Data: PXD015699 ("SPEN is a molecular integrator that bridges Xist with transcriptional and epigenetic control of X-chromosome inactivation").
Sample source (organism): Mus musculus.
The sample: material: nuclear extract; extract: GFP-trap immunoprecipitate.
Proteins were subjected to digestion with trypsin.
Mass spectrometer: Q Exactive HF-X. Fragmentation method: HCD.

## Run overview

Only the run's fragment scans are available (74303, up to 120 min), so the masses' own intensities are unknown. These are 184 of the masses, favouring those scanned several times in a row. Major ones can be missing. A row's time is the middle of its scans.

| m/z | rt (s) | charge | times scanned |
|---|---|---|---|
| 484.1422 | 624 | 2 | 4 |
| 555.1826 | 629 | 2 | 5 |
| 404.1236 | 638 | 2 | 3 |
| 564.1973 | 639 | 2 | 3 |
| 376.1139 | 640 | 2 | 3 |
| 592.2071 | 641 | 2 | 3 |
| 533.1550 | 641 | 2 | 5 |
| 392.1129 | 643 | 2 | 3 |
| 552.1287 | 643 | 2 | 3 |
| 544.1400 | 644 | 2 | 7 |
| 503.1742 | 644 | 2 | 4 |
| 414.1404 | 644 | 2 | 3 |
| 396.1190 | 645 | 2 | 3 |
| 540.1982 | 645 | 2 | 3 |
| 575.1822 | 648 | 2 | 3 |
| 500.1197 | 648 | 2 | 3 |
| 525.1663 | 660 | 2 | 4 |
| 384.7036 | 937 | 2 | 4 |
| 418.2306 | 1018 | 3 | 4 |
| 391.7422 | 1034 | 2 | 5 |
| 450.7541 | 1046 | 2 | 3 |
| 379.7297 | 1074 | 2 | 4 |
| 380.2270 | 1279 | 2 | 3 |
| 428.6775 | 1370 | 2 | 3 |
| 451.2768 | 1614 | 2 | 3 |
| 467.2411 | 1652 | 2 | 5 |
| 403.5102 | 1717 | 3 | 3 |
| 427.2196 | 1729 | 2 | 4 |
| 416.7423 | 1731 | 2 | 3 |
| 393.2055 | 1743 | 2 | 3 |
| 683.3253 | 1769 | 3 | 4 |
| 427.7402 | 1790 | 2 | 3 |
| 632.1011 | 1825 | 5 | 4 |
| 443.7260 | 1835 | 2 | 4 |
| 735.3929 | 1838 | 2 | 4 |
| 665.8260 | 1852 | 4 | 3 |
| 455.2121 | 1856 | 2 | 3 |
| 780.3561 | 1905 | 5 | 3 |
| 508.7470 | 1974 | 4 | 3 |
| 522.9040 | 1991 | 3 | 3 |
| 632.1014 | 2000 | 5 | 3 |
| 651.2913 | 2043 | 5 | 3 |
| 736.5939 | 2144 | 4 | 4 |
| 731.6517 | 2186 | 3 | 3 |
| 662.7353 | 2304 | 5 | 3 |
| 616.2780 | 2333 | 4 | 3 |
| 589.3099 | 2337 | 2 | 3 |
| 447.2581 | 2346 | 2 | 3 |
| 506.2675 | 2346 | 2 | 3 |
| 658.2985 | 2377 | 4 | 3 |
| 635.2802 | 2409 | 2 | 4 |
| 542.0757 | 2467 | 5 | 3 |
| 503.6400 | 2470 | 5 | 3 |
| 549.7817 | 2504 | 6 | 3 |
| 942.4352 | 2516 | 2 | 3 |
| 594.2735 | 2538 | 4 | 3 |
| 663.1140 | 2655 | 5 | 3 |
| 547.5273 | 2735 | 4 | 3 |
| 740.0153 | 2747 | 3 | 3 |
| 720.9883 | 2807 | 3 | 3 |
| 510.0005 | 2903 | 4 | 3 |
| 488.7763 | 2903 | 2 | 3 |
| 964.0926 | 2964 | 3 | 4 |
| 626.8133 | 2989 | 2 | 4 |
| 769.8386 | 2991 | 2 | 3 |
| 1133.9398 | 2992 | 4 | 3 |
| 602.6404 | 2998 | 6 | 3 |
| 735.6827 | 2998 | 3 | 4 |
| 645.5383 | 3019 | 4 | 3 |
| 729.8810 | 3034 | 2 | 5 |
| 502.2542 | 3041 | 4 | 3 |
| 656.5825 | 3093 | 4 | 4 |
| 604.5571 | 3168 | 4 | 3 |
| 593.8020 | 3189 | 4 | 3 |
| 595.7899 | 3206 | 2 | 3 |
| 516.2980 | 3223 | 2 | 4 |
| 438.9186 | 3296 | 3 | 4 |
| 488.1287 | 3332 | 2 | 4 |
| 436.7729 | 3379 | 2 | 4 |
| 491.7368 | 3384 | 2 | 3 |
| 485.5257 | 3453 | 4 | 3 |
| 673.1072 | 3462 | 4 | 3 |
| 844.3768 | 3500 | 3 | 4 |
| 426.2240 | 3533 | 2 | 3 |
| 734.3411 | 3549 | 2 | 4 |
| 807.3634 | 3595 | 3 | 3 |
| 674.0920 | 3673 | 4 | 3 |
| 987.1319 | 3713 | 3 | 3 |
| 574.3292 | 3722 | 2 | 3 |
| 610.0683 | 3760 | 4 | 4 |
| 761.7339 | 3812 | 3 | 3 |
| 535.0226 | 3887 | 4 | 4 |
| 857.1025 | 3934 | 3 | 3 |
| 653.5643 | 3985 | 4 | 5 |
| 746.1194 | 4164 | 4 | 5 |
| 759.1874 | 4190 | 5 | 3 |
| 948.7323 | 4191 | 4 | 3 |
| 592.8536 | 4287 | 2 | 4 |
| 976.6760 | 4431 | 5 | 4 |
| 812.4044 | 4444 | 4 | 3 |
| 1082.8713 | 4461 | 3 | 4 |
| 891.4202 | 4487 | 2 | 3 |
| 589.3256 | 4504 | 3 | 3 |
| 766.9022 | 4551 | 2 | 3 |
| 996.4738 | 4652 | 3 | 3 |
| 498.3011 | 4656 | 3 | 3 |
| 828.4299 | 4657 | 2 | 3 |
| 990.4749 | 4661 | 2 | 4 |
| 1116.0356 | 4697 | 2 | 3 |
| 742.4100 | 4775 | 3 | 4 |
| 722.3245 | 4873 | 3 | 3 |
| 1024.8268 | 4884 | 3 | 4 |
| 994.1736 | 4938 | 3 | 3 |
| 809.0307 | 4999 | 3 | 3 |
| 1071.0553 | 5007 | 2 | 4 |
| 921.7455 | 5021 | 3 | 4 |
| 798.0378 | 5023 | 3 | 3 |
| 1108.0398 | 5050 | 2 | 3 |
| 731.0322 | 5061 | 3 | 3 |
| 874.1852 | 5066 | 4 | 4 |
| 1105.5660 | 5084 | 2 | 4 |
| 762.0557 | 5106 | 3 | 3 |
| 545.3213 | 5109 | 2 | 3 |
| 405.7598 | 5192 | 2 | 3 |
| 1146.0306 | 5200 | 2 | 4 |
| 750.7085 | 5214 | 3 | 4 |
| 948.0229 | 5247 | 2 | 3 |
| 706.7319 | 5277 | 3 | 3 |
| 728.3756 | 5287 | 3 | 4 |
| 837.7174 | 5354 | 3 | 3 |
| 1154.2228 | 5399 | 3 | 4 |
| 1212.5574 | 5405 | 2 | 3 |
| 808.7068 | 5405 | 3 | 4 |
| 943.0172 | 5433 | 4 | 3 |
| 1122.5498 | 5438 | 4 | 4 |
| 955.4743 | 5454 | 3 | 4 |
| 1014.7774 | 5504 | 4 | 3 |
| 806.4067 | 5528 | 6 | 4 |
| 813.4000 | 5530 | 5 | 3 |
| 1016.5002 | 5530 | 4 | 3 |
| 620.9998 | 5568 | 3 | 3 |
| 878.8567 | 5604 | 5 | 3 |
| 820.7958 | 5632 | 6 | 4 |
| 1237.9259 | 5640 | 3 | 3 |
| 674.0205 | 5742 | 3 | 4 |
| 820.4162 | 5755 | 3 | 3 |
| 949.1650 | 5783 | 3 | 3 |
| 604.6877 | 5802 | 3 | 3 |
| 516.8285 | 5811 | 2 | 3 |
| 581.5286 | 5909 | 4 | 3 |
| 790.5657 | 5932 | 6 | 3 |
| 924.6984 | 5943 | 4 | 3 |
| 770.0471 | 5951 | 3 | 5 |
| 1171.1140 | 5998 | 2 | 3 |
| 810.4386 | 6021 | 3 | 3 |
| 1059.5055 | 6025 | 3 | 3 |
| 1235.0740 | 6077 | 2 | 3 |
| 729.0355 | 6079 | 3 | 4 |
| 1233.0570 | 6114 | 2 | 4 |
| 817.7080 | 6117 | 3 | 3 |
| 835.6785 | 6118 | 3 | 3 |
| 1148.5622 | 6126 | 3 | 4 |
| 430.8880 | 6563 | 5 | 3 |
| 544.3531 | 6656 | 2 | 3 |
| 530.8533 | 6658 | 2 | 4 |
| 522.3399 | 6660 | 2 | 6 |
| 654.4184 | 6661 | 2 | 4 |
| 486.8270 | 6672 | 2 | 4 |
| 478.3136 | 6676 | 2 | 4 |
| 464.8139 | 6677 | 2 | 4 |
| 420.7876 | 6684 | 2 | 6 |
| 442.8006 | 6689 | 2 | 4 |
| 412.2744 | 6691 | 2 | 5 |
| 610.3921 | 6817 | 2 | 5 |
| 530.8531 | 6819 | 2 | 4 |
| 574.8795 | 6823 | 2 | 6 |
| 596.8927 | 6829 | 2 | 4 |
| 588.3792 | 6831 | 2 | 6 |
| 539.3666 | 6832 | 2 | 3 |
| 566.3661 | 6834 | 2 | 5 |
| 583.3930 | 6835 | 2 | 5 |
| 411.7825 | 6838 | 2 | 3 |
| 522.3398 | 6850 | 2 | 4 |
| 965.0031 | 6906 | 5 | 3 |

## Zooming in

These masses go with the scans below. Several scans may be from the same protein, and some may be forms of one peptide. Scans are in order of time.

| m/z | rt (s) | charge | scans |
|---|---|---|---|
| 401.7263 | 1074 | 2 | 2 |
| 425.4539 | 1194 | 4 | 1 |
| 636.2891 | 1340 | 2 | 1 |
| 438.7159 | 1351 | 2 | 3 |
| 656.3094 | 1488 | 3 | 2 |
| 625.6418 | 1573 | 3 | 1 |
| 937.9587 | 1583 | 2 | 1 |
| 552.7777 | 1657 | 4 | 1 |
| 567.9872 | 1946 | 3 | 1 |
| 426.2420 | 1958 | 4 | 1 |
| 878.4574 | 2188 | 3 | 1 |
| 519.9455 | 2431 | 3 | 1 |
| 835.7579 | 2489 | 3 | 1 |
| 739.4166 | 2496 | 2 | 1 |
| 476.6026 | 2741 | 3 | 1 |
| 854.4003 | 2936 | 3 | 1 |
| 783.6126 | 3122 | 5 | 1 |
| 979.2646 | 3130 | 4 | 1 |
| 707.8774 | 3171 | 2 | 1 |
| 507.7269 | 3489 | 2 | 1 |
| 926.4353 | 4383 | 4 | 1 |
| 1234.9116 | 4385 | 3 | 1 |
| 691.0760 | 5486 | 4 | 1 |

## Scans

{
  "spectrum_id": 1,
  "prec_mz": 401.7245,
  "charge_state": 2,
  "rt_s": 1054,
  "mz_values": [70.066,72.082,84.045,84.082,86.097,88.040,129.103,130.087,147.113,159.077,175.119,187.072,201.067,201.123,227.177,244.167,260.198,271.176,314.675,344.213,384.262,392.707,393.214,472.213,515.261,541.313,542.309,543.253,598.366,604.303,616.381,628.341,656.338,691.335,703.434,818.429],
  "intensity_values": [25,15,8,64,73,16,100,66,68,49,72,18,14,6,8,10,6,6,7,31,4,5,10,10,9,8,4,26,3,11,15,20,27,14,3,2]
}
Potential peptides:
  DAERALK	0.99
From: U2 snRNP-associated SURP motif-containing protein (U2surp, Q6NV83)
Fragment matches: 129.103 (y1-H2O) | 86.097 (immonium L/I) | 147.113 (y1) | 130.087 (y1-NH3) | 84.082 (immonium K-NH3) | 159.077 (a2) | 344.213 (y6^2) | 656.338 (b6) | 543.253 (b5) | 628.341 (a6) | 187.072 (b2) | 88.040 (a1) | 616.381 (y5) | 393.214 (precursor-NH3^2) | 472.213 (b4) | 515.261 (a5) | 84.045 (immonium E-H2O) | 260.198 (y2) | 598.366 (y5-H2O)

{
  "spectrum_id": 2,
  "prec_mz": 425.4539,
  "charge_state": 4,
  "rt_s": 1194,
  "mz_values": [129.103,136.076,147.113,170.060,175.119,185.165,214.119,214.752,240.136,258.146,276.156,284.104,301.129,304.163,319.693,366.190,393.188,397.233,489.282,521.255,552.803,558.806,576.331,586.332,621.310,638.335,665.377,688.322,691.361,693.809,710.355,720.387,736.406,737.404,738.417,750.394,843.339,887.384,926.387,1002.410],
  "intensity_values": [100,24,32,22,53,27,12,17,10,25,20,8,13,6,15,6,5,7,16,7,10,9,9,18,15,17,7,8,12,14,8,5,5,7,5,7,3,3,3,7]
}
Potential peptides:
  GGVVNAAKDEHETDEK	0.90
From: U2 snRNP-associated SURP motif-containing protein (U2surp, Q6NV83)
Fragment matches: 129.103 (y1-H2O) | 147.113 (y1) | 258.146 (y2-H2O) | 276.156 (y2) | 693.809 (y12^2) | 214.119 (b3) | 1002.410 (y8) | 887.384 (y7)

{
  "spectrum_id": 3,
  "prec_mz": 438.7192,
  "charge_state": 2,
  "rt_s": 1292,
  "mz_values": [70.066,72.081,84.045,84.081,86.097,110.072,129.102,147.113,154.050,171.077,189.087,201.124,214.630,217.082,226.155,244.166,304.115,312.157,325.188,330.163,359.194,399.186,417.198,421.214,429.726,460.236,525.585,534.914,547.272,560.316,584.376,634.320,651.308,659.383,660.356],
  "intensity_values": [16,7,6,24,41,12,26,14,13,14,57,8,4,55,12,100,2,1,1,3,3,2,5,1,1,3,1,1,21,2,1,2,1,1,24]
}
Potential peptides:
  SEISTDPK	0.99
From: Serine/arginine repetitive matrix protein 2 (Srrm2, Q8BTI8)
Fragment matches: 244.166 (y2) | 189.087 (a2) | 217.082 (b2) | 86.097 (immonium L/I) | 129.102 (y1-H2O) | 84.081 (immonium K-NH3) | 660.356 (y6) | 547.272 (y5) | 70.066 (immonium P) | 147.113 (y1) | 226.155 (y2-H2O) | 201.124 (IS internal) | 84.045 (immonium E-H2O) | 417.198 (b4) | 460.236 (y4) | 330.163 (b3) | 359.194 (y3) | 399.186 (b4-H2O) | 304.115 (STD internal) | 312.157 (b3-H2O)

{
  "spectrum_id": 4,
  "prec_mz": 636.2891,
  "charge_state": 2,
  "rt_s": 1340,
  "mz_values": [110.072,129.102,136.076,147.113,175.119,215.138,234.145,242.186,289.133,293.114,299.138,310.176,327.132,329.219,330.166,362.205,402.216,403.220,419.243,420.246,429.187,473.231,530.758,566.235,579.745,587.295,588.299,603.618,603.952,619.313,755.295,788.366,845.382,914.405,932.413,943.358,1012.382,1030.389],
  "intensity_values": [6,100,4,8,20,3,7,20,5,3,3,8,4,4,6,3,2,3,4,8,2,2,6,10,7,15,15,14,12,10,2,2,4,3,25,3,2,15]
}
Potential peptides:
  LKSGMS(ph)PEQSK	0.98
From: Serine/arginine repetitive matrix protein 2 (Srrm2, Q8BTI8)
Fragment matches: 129.102 (y1-H2O) | 932.413 (y9-H3PO4) | 242.186 (b2) | 1030.389 (y9) | 588.299 (y5) | 587.295 (precursor-H3PO4^2) | 147.113 (y1) | 234.145 (y2) | 579.745 (y10^2) | 530.758 (y10-H3PO4^2) | 329.219 (b3) | 845.382 (y8-H3PO4) | 362.205 (y3) | 943.358 (y8) | 788.366 (y7-H3PO4) | 473.231 (y4-H2O) | 1012.382 (y9-H2O) | 755.295 (y6)

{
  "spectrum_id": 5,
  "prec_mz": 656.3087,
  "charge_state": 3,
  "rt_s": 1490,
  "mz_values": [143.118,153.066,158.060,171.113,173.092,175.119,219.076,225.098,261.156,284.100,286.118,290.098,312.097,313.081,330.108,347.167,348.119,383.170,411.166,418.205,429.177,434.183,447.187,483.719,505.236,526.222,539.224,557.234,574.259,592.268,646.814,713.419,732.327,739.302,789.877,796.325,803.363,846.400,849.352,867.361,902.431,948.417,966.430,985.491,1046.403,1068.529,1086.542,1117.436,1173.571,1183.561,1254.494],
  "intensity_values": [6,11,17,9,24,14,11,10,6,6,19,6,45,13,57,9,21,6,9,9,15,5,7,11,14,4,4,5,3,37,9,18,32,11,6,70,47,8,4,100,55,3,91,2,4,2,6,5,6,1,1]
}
Potential peptides:
  SSDVHSSGSSDAHPLLENK	0.90
From: a variant or close relative of U2 snRNP-associated SURP motif-containing protein (U2surp, Q6NV83)
Fragment matches: 713.419 (y6) | 739.302 (b8-H2O) | 290.098 (b3) | 261.156 (y2) | 789.877 (y15^2) | 1117.436 (b12) | 526.222 (b5) | 1046.403 (b11) | 1254.494 (b13)

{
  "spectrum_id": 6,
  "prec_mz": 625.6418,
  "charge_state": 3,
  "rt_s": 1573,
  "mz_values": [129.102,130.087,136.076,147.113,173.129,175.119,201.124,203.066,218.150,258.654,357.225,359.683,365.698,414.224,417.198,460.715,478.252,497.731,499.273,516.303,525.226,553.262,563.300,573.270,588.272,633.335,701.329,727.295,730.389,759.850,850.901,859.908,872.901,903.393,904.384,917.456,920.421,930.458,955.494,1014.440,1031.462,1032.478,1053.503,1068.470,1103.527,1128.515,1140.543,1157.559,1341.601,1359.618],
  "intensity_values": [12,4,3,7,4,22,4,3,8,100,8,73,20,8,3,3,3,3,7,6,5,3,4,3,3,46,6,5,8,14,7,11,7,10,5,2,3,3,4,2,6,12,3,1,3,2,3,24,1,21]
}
Potential peptides:
  LSRFEPPQSDSDGQRR	0.99
From: U2 snRNP-associated SURP motif-containing protein (U2surp, Q6NV83)
Fragment matches: 258.654 (y4^2) | 359.683 (y6^2) | 633.335 (b5) | 1157.559 (b10) | 175.119 (y1) | 1359.618 (b12) | 365.698 (b6^2) | 759.850 (y13^2) | 903.393 (y8-NH3) | 414.224 (b7^2) | 730.389 (b6) | 357.225 (b3) | 872.901 (y15-NH3^2) | 499.273 (y4-NH3) | 850.901 (b15^2) | 516.303 (y4) | 701.329 (y6-NH3) | 1031.462 (y9-NH3) | 173.129 (a2) | 201.124 (b2) | 955.494 (b8) | 478.252 (b8^2) | 573.270 (y10^2) | 203.066 (SD internal) | 460.715 (y8^2) | 920.421 (y8) | 417.198 (y7^2) | 1140.543 (b10-NH3) | 1128.515 (y10-NH3) | 1341.601 (b12-H2O)

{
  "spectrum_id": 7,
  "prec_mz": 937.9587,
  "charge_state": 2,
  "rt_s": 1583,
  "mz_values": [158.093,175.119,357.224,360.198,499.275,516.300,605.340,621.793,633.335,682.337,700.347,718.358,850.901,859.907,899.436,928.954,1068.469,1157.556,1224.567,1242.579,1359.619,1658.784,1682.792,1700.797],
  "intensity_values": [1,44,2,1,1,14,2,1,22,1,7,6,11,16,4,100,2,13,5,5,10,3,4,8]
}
The same neutral mass as scan 6, at another charge and at about the same time. The peaks in common include scan 6's b3, b5, b10, b12, b15^2, y1 and y4.
Potential peptides:
  LSRFEPPQSDSDGQRR	0.90
From: U2 snRNP-associated SURP motif-containing protein (U2surp, Q6NV83)
Fragment matches: 928.954 (precursor-H2O^2) | 175.119 (y1) | 633.335 (b5) | 516.300 (y4) | 1157.556 (b10) | 850.901 (b15^2) | 1359.619 (b12) | 1700.797 (b15) | 700.347 (y6-H2O) | 718.358 (y6) | 1242.579 (y11) | 1224.567 (y11-H2O) | 1682.792 (b15-H2O) | 357.224 (b3) | 605.340 (a5) | 499.275 (y4-NH3) | 621.793 (y11^2) | 158.093 (y1-NH3)

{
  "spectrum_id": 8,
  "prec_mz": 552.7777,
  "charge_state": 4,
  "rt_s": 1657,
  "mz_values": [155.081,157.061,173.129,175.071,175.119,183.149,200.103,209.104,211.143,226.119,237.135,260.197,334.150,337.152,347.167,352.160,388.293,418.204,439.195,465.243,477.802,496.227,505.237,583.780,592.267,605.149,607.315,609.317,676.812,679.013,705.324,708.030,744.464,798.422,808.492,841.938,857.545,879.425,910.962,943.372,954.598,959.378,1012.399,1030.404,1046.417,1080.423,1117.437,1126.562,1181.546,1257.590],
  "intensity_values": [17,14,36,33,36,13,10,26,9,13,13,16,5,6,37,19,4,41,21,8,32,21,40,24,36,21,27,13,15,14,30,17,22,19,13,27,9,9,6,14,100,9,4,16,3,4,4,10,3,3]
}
Potential peptides:
  SSDVHSSGSSDAHPLLENKLK	0.99
From: a variant or close relative of U2 snRNP-associated SURP motif-containing protein (U2surp, Q6NV83)
Fragment matches: 954.598 (y8) | 175.071 (b2) | 477.802 (y8^2) | 841.938 (y16^2) | 607.315 (y17^3) | 744.464 (y6) | 439.195 (SDVH internal) | 352.160 (DVH internal) | 798.422 (y15^2) | 260.197 (y2) | 157.061 (b2-H2O) | 857.545 (y7) | 388.293 (y3) | 1117.437 (b12)

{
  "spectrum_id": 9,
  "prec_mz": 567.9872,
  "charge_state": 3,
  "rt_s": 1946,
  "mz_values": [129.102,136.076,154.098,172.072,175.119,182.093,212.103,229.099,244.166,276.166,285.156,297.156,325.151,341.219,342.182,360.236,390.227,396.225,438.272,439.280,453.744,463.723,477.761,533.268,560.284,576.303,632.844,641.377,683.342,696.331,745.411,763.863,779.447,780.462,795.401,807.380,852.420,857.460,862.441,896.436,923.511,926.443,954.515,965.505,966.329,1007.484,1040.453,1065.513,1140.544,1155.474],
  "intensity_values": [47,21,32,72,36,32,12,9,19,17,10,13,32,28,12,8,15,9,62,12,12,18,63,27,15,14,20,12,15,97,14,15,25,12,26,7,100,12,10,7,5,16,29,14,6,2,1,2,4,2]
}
Potential peptides:
  ERLKNPNAPMLPPPK	0.90
From: U2 snRNP-associated SURP motif-containing protein (U2surp, Q6NV83)
Fragment matches: 438.272 (y4) | 129.102 (y1-H2O) | 341.219 (y3) | 779.447 (y7) | 632.844 (b11^2) | 244.166 (y2) | 390.227 (y7^2) | 576.303 (b10^2) | 453.744 (b8-NH3^2) | 641.377 (b5) | 923.511 (b8)
Probably co-isolated: GNLGVYQETR/2 at m/z 568.79, with 172.072 (b2) | 175.119 (y1) | 276.166 (y2) | 285.156 (b3) | 533.268 (y4) | 696.331 (y5) | 795.401 (y6) | 852.420 (y7) | 965.505 (y8)

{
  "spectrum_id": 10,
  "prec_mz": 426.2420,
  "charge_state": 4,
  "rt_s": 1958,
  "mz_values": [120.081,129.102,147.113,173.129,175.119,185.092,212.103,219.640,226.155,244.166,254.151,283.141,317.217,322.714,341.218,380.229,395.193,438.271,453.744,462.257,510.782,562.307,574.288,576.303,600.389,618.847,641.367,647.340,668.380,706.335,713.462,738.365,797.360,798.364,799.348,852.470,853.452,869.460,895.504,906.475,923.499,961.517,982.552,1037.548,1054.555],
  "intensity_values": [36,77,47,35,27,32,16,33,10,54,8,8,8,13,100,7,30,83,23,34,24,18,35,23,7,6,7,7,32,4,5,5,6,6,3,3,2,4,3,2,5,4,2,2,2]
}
The same neutral mass as scan 9, in a different charge state and at about the same time. Recurring here: that scan's b5, b8, b10^2, y2, y3 and y4.
Potential peptides:
  ERLKNPNAPMLPPPK	0.99
From: U2 snRNP-associated SURP motif-containing protein (U2surp, Q6NV83)
Fragment matches: 341.218 (y3) | 438.271 (y4) | 129.102 (y1-H2O) | 244.166 (y2) | 147.113 (y1) | 462.257 (b8^2) | 219.640 (y4^2) | 510.782 (b9^2) | 453.744 (b8-NH3^2) | 576.303 (b10^2) | 212.103 (NP internal) | 226.155 (y2-H2O) | 283.141 (PNA internal) | 641.367 (b5) | 923.499 (b8) | 852.470 (b7) | 906.475 (b8-NH3)

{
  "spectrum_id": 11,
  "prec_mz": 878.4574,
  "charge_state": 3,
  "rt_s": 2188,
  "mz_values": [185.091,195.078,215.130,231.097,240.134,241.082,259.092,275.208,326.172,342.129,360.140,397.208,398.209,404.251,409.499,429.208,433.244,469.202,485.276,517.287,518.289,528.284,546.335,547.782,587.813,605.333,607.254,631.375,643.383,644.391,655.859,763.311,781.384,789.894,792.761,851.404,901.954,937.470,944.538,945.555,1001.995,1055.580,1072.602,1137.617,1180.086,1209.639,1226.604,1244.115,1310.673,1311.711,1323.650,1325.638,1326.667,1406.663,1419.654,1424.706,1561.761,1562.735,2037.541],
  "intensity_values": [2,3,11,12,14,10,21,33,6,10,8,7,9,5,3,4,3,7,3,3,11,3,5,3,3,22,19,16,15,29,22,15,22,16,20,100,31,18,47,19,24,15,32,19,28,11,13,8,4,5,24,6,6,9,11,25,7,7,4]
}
Potential peptides:
  EETPGQRPVVTETHQLAELNEKK	0.99
From: Serine/arginine repetitive matrix protein 2 (Srrm2, Q8BTI8)
Fragment matches: 944.538 (y8) | 275.208 (y2) | 1072.602 (y9) | 901.954 (b16^2) | 1180.086 (b21^2) | 1424.706 (b13) | 1001.995 (b18^2) | 1323.650 (b12) | 781.384 (b14^2) | 655.859 (y11^2) | 605.333 (y10^2) | 259.092 (b2) | 1137.617 (y20^2) | 937.470 (b17^2) | 631.375 (y5) | 1055.580 (y9-NH3) | 231.097 (a2) | 518.289 (y4) | 1209.639 (y10) | 241.082 (b2-H2O) | 342.129 (b3-H2O) | 1244.115 (b22^2) | 360.140 (b3) | 469.202 (TETH internal) | 1561.761 (b14) | 404.251 (y3) | 528.284 (y9-NH3^2)

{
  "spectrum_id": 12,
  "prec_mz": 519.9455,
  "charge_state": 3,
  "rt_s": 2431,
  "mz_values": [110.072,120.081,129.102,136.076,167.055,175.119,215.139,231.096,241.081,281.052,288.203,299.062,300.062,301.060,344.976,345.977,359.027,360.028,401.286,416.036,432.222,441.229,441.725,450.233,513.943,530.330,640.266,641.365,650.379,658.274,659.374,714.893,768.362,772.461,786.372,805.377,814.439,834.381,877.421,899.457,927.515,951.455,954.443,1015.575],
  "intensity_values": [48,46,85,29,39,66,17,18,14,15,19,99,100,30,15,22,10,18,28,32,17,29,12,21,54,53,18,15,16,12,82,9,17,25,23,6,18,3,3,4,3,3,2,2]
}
Potential peptides:
  EEQRDKLEEILR	0.99
From: U2 snRNP-associated SURP motif-containing protein (U2surp, Q6NV83)
Fragment matches: 659.374 (y5) | 175.119 (y1) | 513.943 (precursor-H2O^3) | 530.330 (y4) | 441.229 (b7-H2O^2) | 401.286 (y3) | 772.461 (y6) | 786.372 (b6) | 450.233 (b7^2) | 288.203 (y2) | 640.266 (b5-H2O) | 231.096 (a2) | 768.362 (b6-H2O) | 650.379 (y10^2) | 641.365 (y5-H2O) | 241.081 (b2-H2O) | 441.725 (b7-NH3^2) | 658.274 (b5) | 714.893 (y11^2) | 899.457 (b7) | 1015.575 (y8)

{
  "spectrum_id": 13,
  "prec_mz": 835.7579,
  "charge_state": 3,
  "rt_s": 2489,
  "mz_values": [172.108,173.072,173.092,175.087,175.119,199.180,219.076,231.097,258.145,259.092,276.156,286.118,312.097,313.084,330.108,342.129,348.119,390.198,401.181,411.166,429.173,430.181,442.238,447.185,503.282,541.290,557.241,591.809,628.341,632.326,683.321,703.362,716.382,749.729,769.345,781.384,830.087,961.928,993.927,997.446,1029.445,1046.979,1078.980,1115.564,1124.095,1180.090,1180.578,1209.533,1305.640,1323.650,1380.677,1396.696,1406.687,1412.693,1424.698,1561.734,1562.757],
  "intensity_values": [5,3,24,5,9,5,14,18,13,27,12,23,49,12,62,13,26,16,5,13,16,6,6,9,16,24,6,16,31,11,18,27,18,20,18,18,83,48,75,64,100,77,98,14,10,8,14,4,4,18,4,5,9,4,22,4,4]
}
Relative to scan 11, this peptide measures about 128.10 Da lighter. The peaks in common include that scan's b2, b12, b13, b14^2 and b21^2. Moved by the same mass, divided by the ion's charge: scan 11's y3 to 276.156 (y2 here), y4 to 390.198 (y3 here), y5 to 503.282 (y4 here), y10^2 to 541.290 (y9^2 here), y11^2 to 591.809 (y10^2 here).
Potential peptides:
  EETPGQRPVVTETHQLAELNEK	0.99
From: Serine/arginine repetitive matrix protein 2 (Srrm2, Q8BTI8)
Fragment matches: 830.087 (precursor-NH3^3) | 259.092 (b2) | 703.362 (y6) | 541.290 (y9^2) | 1424.698 (b13) | 749.729 (y20^3) | 231.097 (a2) | 781.384 (b14^2) | 1323.650 (b12) | 503.282 (y4) | 591.809 (y10^2) | 390.198 (y3) | 1115.564 (b20^2) | 342.129 (b3-H2O) | 258.145 (y2-H2O) | 276.156 (y2) | 632.326 (y5) | 1124.095 (y20^2) | 1406.687 (b13-H2O) | 1180.090 (b21^2) | 1412.693 (y12) | 1305.640 (b12-H2O)

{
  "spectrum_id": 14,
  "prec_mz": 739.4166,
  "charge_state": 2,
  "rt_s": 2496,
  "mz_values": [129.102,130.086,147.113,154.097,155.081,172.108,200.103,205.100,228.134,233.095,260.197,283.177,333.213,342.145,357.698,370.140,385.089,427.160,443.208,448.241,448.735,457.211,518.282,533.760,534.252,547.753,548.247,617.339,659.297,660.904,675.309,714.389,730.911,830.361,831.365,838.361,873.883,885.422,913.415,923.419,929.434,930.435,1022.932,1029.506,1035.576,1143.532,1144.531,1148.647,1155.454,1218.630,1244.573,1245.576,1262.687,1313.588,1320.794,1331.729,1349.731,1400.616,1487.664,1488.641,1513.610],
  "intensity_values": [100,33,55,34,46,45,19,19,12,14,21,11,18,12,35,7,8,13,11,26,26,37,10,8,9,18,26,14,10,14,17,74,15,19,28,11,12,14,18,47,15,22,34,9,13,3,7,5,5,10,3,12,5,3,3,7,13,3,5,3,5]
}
Potential peptides:
  KSNLELFKEELK	0.99
From: U2 snRNP-associated SURP motif-containing protein (U2surp, Q6NV83)
Fragment matches: 129.102 (y1-H2O) | 147.113 (y1) | 130.086 (y1-NH3) | 260.197 (y2) | 730.911 (precursor-NH3^2) | 1035.576 (y8) | 1349.731 (y11) | 1218.630 (b10) | 518.282 (y4) | 1331.729 (b11) | 1262.687 (y10) | 1148.647 (y9)
Probably co-isolated: TMTDVVGNPEEER/2 at m/z 738.84, with 233.095 (b2) | 659.297 (y5) | 830.361 (y7) | 929.434 (y8) | 1143.532 (y10) | 1244.573 (y11)

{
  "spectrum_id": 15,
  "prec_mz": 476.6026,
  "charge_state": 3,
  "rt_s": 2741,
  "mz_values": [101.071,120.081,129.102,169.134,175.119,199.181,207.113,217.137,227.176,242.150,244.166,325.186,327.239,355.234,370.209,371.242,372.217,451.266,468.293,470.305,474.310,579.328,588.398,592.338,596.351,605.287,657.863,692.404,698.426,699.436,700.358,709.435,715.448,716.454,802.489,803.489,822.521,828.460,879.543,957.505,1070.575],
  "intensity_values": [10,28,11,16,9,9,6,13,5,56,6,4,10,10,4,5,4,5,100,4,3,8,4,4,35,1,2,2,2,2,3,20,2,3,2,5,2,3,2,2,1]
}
Potential peptides:
  LMLLEKDVNPGAK	0.90
From: Serine/arginine repetitive matrix protein 2 (Srrm2, Q8BTI8)
Fragment matches: 217.137 (a2) | 129.102 (y1-H2O) | 372.217 (y4) | 592.338 (y11^2) | 700.358 (y7) | 828.460 (y8) | 957.505 (y9) | 657.863 (y12^2) | 1070.575 (y10)
Probably co-isolated: AGLLQPPVR/2 at m/z 475.79, with 175.119 (y1) | 242.150 (b3) | 355.234 (b4) | 371.242 (y3) | 468.293 (y4) | 596.351 (y5) | 709.435 (y6) | 822.521 (y7) | 879.543 (y8)

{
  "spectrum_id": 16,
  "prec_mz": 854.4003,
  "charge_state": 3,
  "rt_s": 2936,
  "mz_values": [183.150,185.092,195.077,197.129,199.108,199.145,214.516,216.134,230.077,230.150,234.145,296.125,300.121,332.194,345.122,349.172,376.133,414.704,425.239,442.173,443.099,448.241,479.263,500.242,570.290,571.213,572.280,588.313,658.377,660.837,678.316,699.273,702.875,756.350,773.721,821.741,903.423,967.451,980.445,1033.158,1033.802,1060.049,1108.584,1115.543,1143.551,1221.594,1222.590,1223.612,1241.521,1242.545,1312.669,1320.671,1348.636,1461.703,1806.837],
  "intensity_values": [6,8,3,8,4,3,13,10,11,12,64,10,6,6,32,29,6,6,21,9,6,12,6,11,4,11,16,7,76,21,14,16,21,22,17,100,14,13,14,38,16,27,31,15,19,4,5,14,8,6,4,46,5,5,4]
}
Potential peptides:
  SGMS(ph)PEQSKTKPDSSIYPLVDSK	0.80
  S(ph)GMSPEQSKTKPDSSIYPLVDSK	0.15
Positional isomers that this scan does not fully resolve.
From: Serine/arginine repetitive matrix protein 2 (Srrm2, Q8BTI8)
Fragment matches, taking the likeliest candidate: 821.741 (precursor-H3PO4^3) | 658.377 (y6) | 234.145 (y2) | 1320.671 (y12) | 345.122 (b4-H3PO4) | 1108.584 (y10) | 349.172 (y3) | 1060.049 (y19^2) | 660.837 (y12^2) | 425.239 (PLVD internal) | 1143.551 (y20^2) | 572.280 (b11-H3PO4^2) | 699.273 (b7-H3PO4) | 1115.543 (b21-H3PO4^2) | 903.423 (b17-H3PO4^2) | 1223.612 (y11) | 678.316 (b13-H3PO4^2) | 230.150 (KT internal) | 448.241 (y4) | 571.213 (b6-H3PO4) | 216.134 (y2-H2O) | 442.173 (b5-H3PO4) | 1241.521 (b11) | 443.099 (b4) | 300.121 (PDS internal) | 570.290 (PEQSK internal)

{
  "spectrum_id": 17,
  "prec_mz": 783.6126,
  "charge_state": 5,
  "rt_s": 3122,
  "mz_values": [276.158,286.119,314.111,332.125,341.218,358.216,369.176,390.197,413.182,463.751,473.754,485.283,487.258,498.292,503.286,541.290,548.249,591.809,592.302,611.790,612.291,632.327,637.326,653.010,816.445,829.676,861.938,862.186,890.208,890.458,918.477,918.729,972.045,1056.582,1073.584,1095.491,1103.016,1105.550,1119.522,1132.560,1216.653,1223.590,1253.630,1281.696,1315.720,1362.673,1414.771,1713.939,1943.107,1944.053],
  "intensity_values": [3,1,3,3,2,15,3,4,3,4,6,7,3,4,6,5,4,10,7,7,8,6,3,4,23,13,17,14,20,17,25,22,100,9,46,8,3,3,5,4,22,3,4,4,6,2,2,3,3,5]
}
Compared with scan 13, the neutral mass is about 1408.77 Da heavier. The peaks in common include that scan's y2, y3, y4, y5, y9^2 and y10^2.
Potential peptides:
  LMLLEKDVNPGAKEETPGQRPVVTETHQLAELNEK	0.90
From: Serine/arginine repetitive matrix protein 2 (Srrm2, Q8BTI8)
Fragment matches: 1073.584 (y19^2) | 816.445 (y7) | 358.216 (b3) | 591.809 (y10^2) | 1056.582 (b9) | 632.327 (y5) | 503.286 (y4) | 541.290 (y9^2) | 463.751 (y8-H2O^2) | 390.197 (y3) | 1281.696 (b12) | 1105.550 (y30^3) | 276.158 (y2) | 487.258 (MLLE internal)

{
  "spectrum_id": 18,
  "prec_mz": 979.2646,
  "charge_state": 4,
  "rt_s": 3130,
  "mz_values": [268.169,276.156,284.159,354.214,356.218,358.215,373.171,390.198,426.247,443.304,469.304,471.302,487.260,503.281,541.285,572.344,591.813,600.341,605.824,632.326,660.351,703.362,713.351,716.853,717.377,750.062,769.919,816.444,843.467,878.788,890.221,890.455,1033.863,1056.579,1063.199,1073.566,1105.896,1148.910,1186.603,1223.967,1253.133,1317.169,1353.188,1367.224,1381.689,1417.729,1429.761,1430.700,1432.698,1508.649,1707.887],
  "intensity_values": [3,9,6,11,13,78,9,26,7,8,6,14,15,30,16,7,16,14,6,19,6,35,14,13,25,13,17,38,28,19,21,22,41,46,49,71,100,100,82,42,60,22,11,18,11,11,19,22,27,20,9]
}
The same neutral mass as scan 17, at another charge and at about the same time. Recurring here: that scan's y2, y3, y4, y5, y7, y9^2, y10^2 and y19^2.
Potential peptides:
  LMLLEKDVNPGAKEETPGQRPVVTETHQLAELNEK	0.99
From: Serine/arginine repetitive matrix protein 2 (Srrm2, Q8BTI8)
Fragment matches: 358.215 (b3) | 1073.566 (y19^2) | 1253.133 (y22^2) | 1056.579 (b9) | 1223.967 (y33^3) | 816.444 (y7) | 703.362 (y6) | 503.281 (y4) | 843.467 (b7) | 390.198 (y3) | 1317.169 (y23^2) | 1429.761 (y26^2) | 632.326 (y5) | 769.919 (b14^2) | 591.813 (y10^2) | 541.285 (y9^2) | 487.260 (MLLE internal) | 471.302 (b4) | 600.341 (b5) | 356.218 (LLE internal) | 354.214 (PGAK internal) | 373.171 (y3-NH3) | 276.156 (y2) | 1707.887 (y15) | 443.304 (a4) | 572.344 (a5) | 605.824 (b11^2)

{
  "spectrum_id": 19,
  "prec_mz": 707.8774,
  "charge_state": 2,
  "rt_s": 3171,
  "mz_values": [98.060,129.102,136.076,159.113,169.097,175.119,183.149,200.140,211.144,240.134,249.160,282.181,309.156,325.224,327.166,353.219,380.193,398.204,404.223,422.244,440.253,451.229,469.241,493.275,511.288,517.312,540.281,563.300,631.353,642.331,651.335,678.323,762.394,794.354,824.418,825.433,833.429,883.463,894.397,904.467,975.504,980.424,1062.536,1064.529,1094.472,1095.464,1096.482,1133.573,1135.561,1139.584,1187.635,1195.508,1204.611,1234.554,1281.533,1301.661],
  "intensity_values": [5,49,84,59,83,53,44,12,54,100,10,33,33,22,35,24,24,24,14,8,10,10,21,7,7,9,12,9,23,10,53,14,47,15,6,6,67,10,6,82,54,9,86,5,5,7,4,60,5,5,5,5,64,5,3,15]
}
Potential peptides:
  IPAASAAAMNLASAR	0.99
From: Serine/arginine repetitive matrix protein 2 (Srrm2, Q8BTI8)
Fragment matches: 240.134 (PAA internal) | 1062.536 (y11) | 169.097 (PA internal) | 904.467 (y9) | 833.429 (y8) | 1204.611 (y13) | 1133.573 (y12) | 211.144 (b2) | 975.504 (y10) | 651.335 (y14^2) | 175.119 (y1) | 762.394 (y7) | 183.149 (a2) | 327.166 (PAAS internal) | 282.181 (b3) | 398.204 (PAASA internal) | 353.219 (b4) | 631.353 (y6) | 325.224 (a4) | 469.241 (PAASAA internal) | 1301.661 (y14) | 404.223 (y4) | 642.331 (y14-H2O^2) | 440.253 (b5) | 517.312 (y5) | 422.244 (b5-H2O) | 511.288 (b6) | 493.275 (b6-H2O)

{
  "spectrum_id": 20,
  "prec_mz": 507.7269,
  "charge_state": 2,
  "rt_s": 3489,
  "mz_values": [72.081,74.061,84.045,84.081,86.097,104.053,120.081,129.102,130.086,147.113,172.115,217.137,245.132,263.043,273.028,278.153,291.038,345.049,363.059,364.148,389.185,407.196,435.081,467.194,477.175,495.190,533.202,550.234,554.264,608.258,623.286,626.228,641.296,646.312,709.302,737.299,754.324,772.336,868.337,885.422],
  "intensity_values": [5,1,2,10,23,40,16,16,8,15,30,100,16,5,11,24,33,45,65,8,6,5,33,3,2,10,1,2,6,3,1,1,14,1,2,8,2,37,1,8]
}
Potential peptides: no peptide assigned

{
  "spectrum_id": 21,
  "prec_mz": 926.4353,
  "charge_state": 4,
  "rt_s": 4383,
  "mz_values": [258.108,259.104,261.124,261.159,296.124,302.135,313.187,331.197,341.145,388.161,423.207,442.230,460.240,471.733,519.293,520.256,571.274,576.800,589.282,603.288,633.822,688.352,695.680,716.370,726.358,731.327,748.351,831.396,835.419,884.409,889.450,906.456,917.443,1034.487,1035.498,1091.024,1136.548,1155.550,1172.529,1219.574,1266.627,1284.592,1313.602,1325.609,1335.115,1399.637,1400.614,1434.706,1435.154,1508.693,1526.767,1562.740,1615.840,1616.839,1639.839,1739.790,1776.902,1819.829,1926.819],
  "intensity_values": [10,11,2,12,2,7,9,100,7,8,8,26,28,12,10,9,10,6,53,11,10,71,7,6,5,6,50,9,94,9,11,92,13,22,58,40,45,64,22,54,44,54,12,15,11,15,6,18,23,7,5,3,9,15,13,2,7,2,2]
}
Potential peptides:
  NGSFWRPPPLNPYLHGMSEEQETEAFVEEPSK	0.99
From: U2 snRNP-associated SURP motif-containing protein (U2surp, Q6NV83)
Fragment matches: 331.197 (y3) | 835.419 (y7) | 906.456 (y8) | 688.352 (y6) | 1155.550 (b20^2) | 1035.498 (y9) | 1219.574 (b21^2) | 589.282 (y5) | 748.351 (b6) | 1136.548 (y10) | 1266.627 (b11) | 1091.024 (b19^2) | 460.240 (y4) | 442.230 (y4-H2O) | 1325.609 (b23-H2O^2) | 1639.839 (b14) | 471.733 (b8^2) | 259.104 (b3) | 258.108 (EQ internal) | 633.822 (b11^2) | 571.274 (y5-H2O) | 519.293 (PPPLN internal) | 520.256 (b9^2) | 313.187 (y3-H2O) | 423.207 (b7^2) | 388.161 (b4-H2O) | 302.135 (TEA internal) | 1776.902 (b15) | 731.327 (b6-NH3) | 576.800 (b10^2) | 1526.767 (b13) | 261.124 (PY internal) | 1926.819 (y17)

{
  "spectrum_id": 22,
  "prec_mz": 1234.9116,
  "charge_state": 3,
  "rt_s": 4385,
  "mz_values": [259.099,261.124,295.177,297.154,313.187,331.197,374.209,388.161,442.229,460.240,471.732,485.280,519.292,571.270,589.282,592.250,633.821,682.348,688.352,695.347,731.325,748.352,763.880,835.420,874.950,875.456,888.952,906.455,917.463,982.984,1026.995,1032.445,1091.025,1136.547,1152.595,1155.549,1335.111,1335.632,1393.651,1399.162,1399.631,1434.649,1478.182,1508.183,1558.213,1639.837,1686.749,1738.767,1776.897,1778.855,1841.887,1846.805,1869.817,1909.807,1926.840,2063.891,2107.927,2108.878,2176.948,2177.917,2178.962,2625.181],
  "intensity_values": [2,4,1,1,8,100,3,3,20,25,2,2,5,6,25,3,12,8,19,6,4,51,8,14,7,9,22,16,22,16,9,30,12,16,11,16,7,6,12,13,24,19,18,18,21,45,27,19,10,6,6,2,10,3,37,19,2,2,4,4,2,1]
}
Same neutral mass as scan 21, in a different charge state and at about the same time. The peaks in common include that scan's y3, y4, y5, y6, y7, y8, y10 and y17.
Potential peptides:
  NGSFWRPPPLNPYLHGMSEEQETEAFVEEPSK	0.99
From: U2 snRNP-associated SURP motif-containing protein (U2surp, Q6NV83)
Fragment matches: 331.197 (y3) | 748.352 (b6) | 1639.837 (b14) | 1926.840 (y17) | 1032.445 (y18^2) | 589.282 (y5) | 460.240 (y4) | 888.952 (b15^2) | 917.463 (b16^2) | 442.229 (y4-H2O) | 688.352 (y6) | 2063.891 (y18) | 1738.767 (y15) | 1434.649 (b25^2) | 1508.183 (b26^2) | 1478.182 (y26^2) | 906.455 (y8) | 1155.549 (b20^2) | 982.984 (b17^2) | 1136.547 (y10) | 835.420 (y7) | 633.821 (b11^2) | 1393.651 (y12) | 1091.025 (b19^2) | 1152.595 (b10) | 1776.897 (b15) | 1869.817 (y16) | 313.187 (y3-H2O) | 763.880 (b13^2) | 682.348 (b12^2) | 571.270 (y5-H2O) | 519.292 (PPPLN internal) | 261.124 (PY internal) | 731.325 (b6-NH3) | 388.161 (b4-H2O) | 374.209 (PYL internal) | 1909.807 (y17-NH3) | 592.250 (b5) | 471.732 (b8^2)

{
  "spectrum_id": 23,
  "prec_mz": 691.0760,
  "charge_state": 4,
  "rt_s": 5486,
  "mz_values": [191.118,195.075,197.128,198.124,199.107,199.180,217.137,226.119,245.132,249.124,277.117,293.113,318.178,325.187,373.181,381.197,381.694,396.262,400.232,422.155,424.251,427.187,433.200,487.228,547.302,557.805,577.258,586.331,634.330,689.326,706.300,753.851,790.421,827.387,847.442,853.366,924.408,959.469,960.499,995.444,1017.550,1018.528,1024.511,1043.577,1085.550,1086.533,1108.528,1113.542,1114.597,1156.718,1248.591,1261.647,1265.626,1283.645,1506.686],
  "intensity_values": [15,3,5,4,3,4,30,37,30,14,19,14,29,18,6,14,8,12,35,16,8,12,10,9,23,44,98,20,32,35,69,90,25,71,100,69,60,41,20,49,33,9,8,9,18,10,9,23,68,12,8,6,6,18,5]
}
Potential peptides:
  KEDEKAAAEIYEEFLAAFEGSDGNK	0.99
From: U2 snRNP-associated SURP motif-containing protein (U2surp, Q6NV83)
Fragment matches: 577.258 (y6) | 753.851 (b13^2) | 827.387 (b14^2) | 706.300 (y7) | 853.366 (y8) | 924.408 (y9) | 995.444 (y10) | 689.326 (b12^2) | 318.178 (y3) | 277.117 (EF internal) | 1085.550 (b10) | 422.155 (YEE internal) | 249.124 (EF-CO internal) | 293.113 (YE internal) | 427.187 (y8^2) | 433.200 (y4) | 1108.528 (y11) | 1506.686 (b13)

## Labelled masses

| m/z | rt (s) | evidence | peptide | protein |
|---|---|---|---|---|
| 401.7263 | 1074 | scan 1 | DAERALK | U2surp |
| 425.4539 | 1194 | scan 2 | GGVVNAAKDEHETDEK | U2surp |
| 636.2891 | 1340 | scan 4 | LKSGMS(ph)PEQSK | Srrm2 |
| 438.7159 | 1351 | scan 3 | SEISTDPK | Srrm2 |
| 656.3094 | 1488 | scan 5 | SSDVHSSGSSDAHPLLENK | a variant or close relative of U2surp |
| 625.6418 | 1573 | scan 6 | LSRFEPPQSDSDGQRR | U2surp |
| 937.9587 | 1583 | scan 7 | LSRFEPPQSDSDGQRR | U2surp |
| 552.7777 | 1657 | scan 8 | SSDVHSSGSSDAHPLLENKLK | a variant or close relative of U2surp |
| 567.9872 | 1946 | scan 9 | ERLKNPNAPMLPPPK | U2surp |
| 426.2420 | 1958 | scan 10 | ERLKNPNAPMLPPPK | U2surp |
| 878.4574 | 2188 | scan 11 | EETPGQRPVVTETHQLAELNEKK | Srrm2 |
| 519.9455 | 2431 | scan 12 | EEQRDKLEEILR | U2surp |
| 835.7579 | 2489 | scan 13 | EETPGQRPVVTETHQLAELNEK | Srrm2 |
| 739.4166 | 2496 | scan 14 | KSNLELFKEELK | U2surp |
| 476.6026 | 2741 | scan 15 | LMLLEKDVNPGAK | Srrm2 |
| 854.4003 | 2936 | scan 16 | SGMS(ph)PEQSKTKPDSSIYPLVDSK (site uncertain) | Srrm2 |
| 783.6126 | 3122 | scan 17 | LMLLEKDVNPGAKEETPGQRPVVTETHQLAELNEK | Srrm2 |
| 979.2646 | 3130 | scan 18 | LMLLEKDVNPGAKEETPGQRPVVTETHQLAELNEK | Srrm2 |
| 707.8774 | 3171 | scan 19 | IPAASAAAMNLASAR | Srrm2 |
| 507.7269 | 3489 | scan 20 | unassigned | - |
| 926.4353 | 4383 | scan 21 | NGSFWRPPPLNPYLHGMSEEQETEAFVEEPSK | U2surp |
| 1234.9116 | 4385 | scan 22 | NGSFWRPPPLNPYLHGMSEEQETEAFVEEPSK | U2surp |
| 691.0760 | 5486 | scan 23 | KEDEKAAAEIYEEFLAAFEGSDGNK | U2surp |

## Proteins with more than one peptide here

- Scans 1, 2, 5, 6, 7, 8, 9, 10, 12, 14, 21, 22 and 23: 10 peptides of U2 snRNP-associated SURP motif-containing protein (U2surp, Q6NV83) or of its close relatives.
- Scans 3, 4, 11, 13, 15, 16, 17, 18 and 19: 8 peptides of Serine/arginine repetitive matrix protein 2 (Srrm2, Q8BTI8). These scans cover residues 96-131, 1084-1116 and 2184-2198 of its 2703 residues.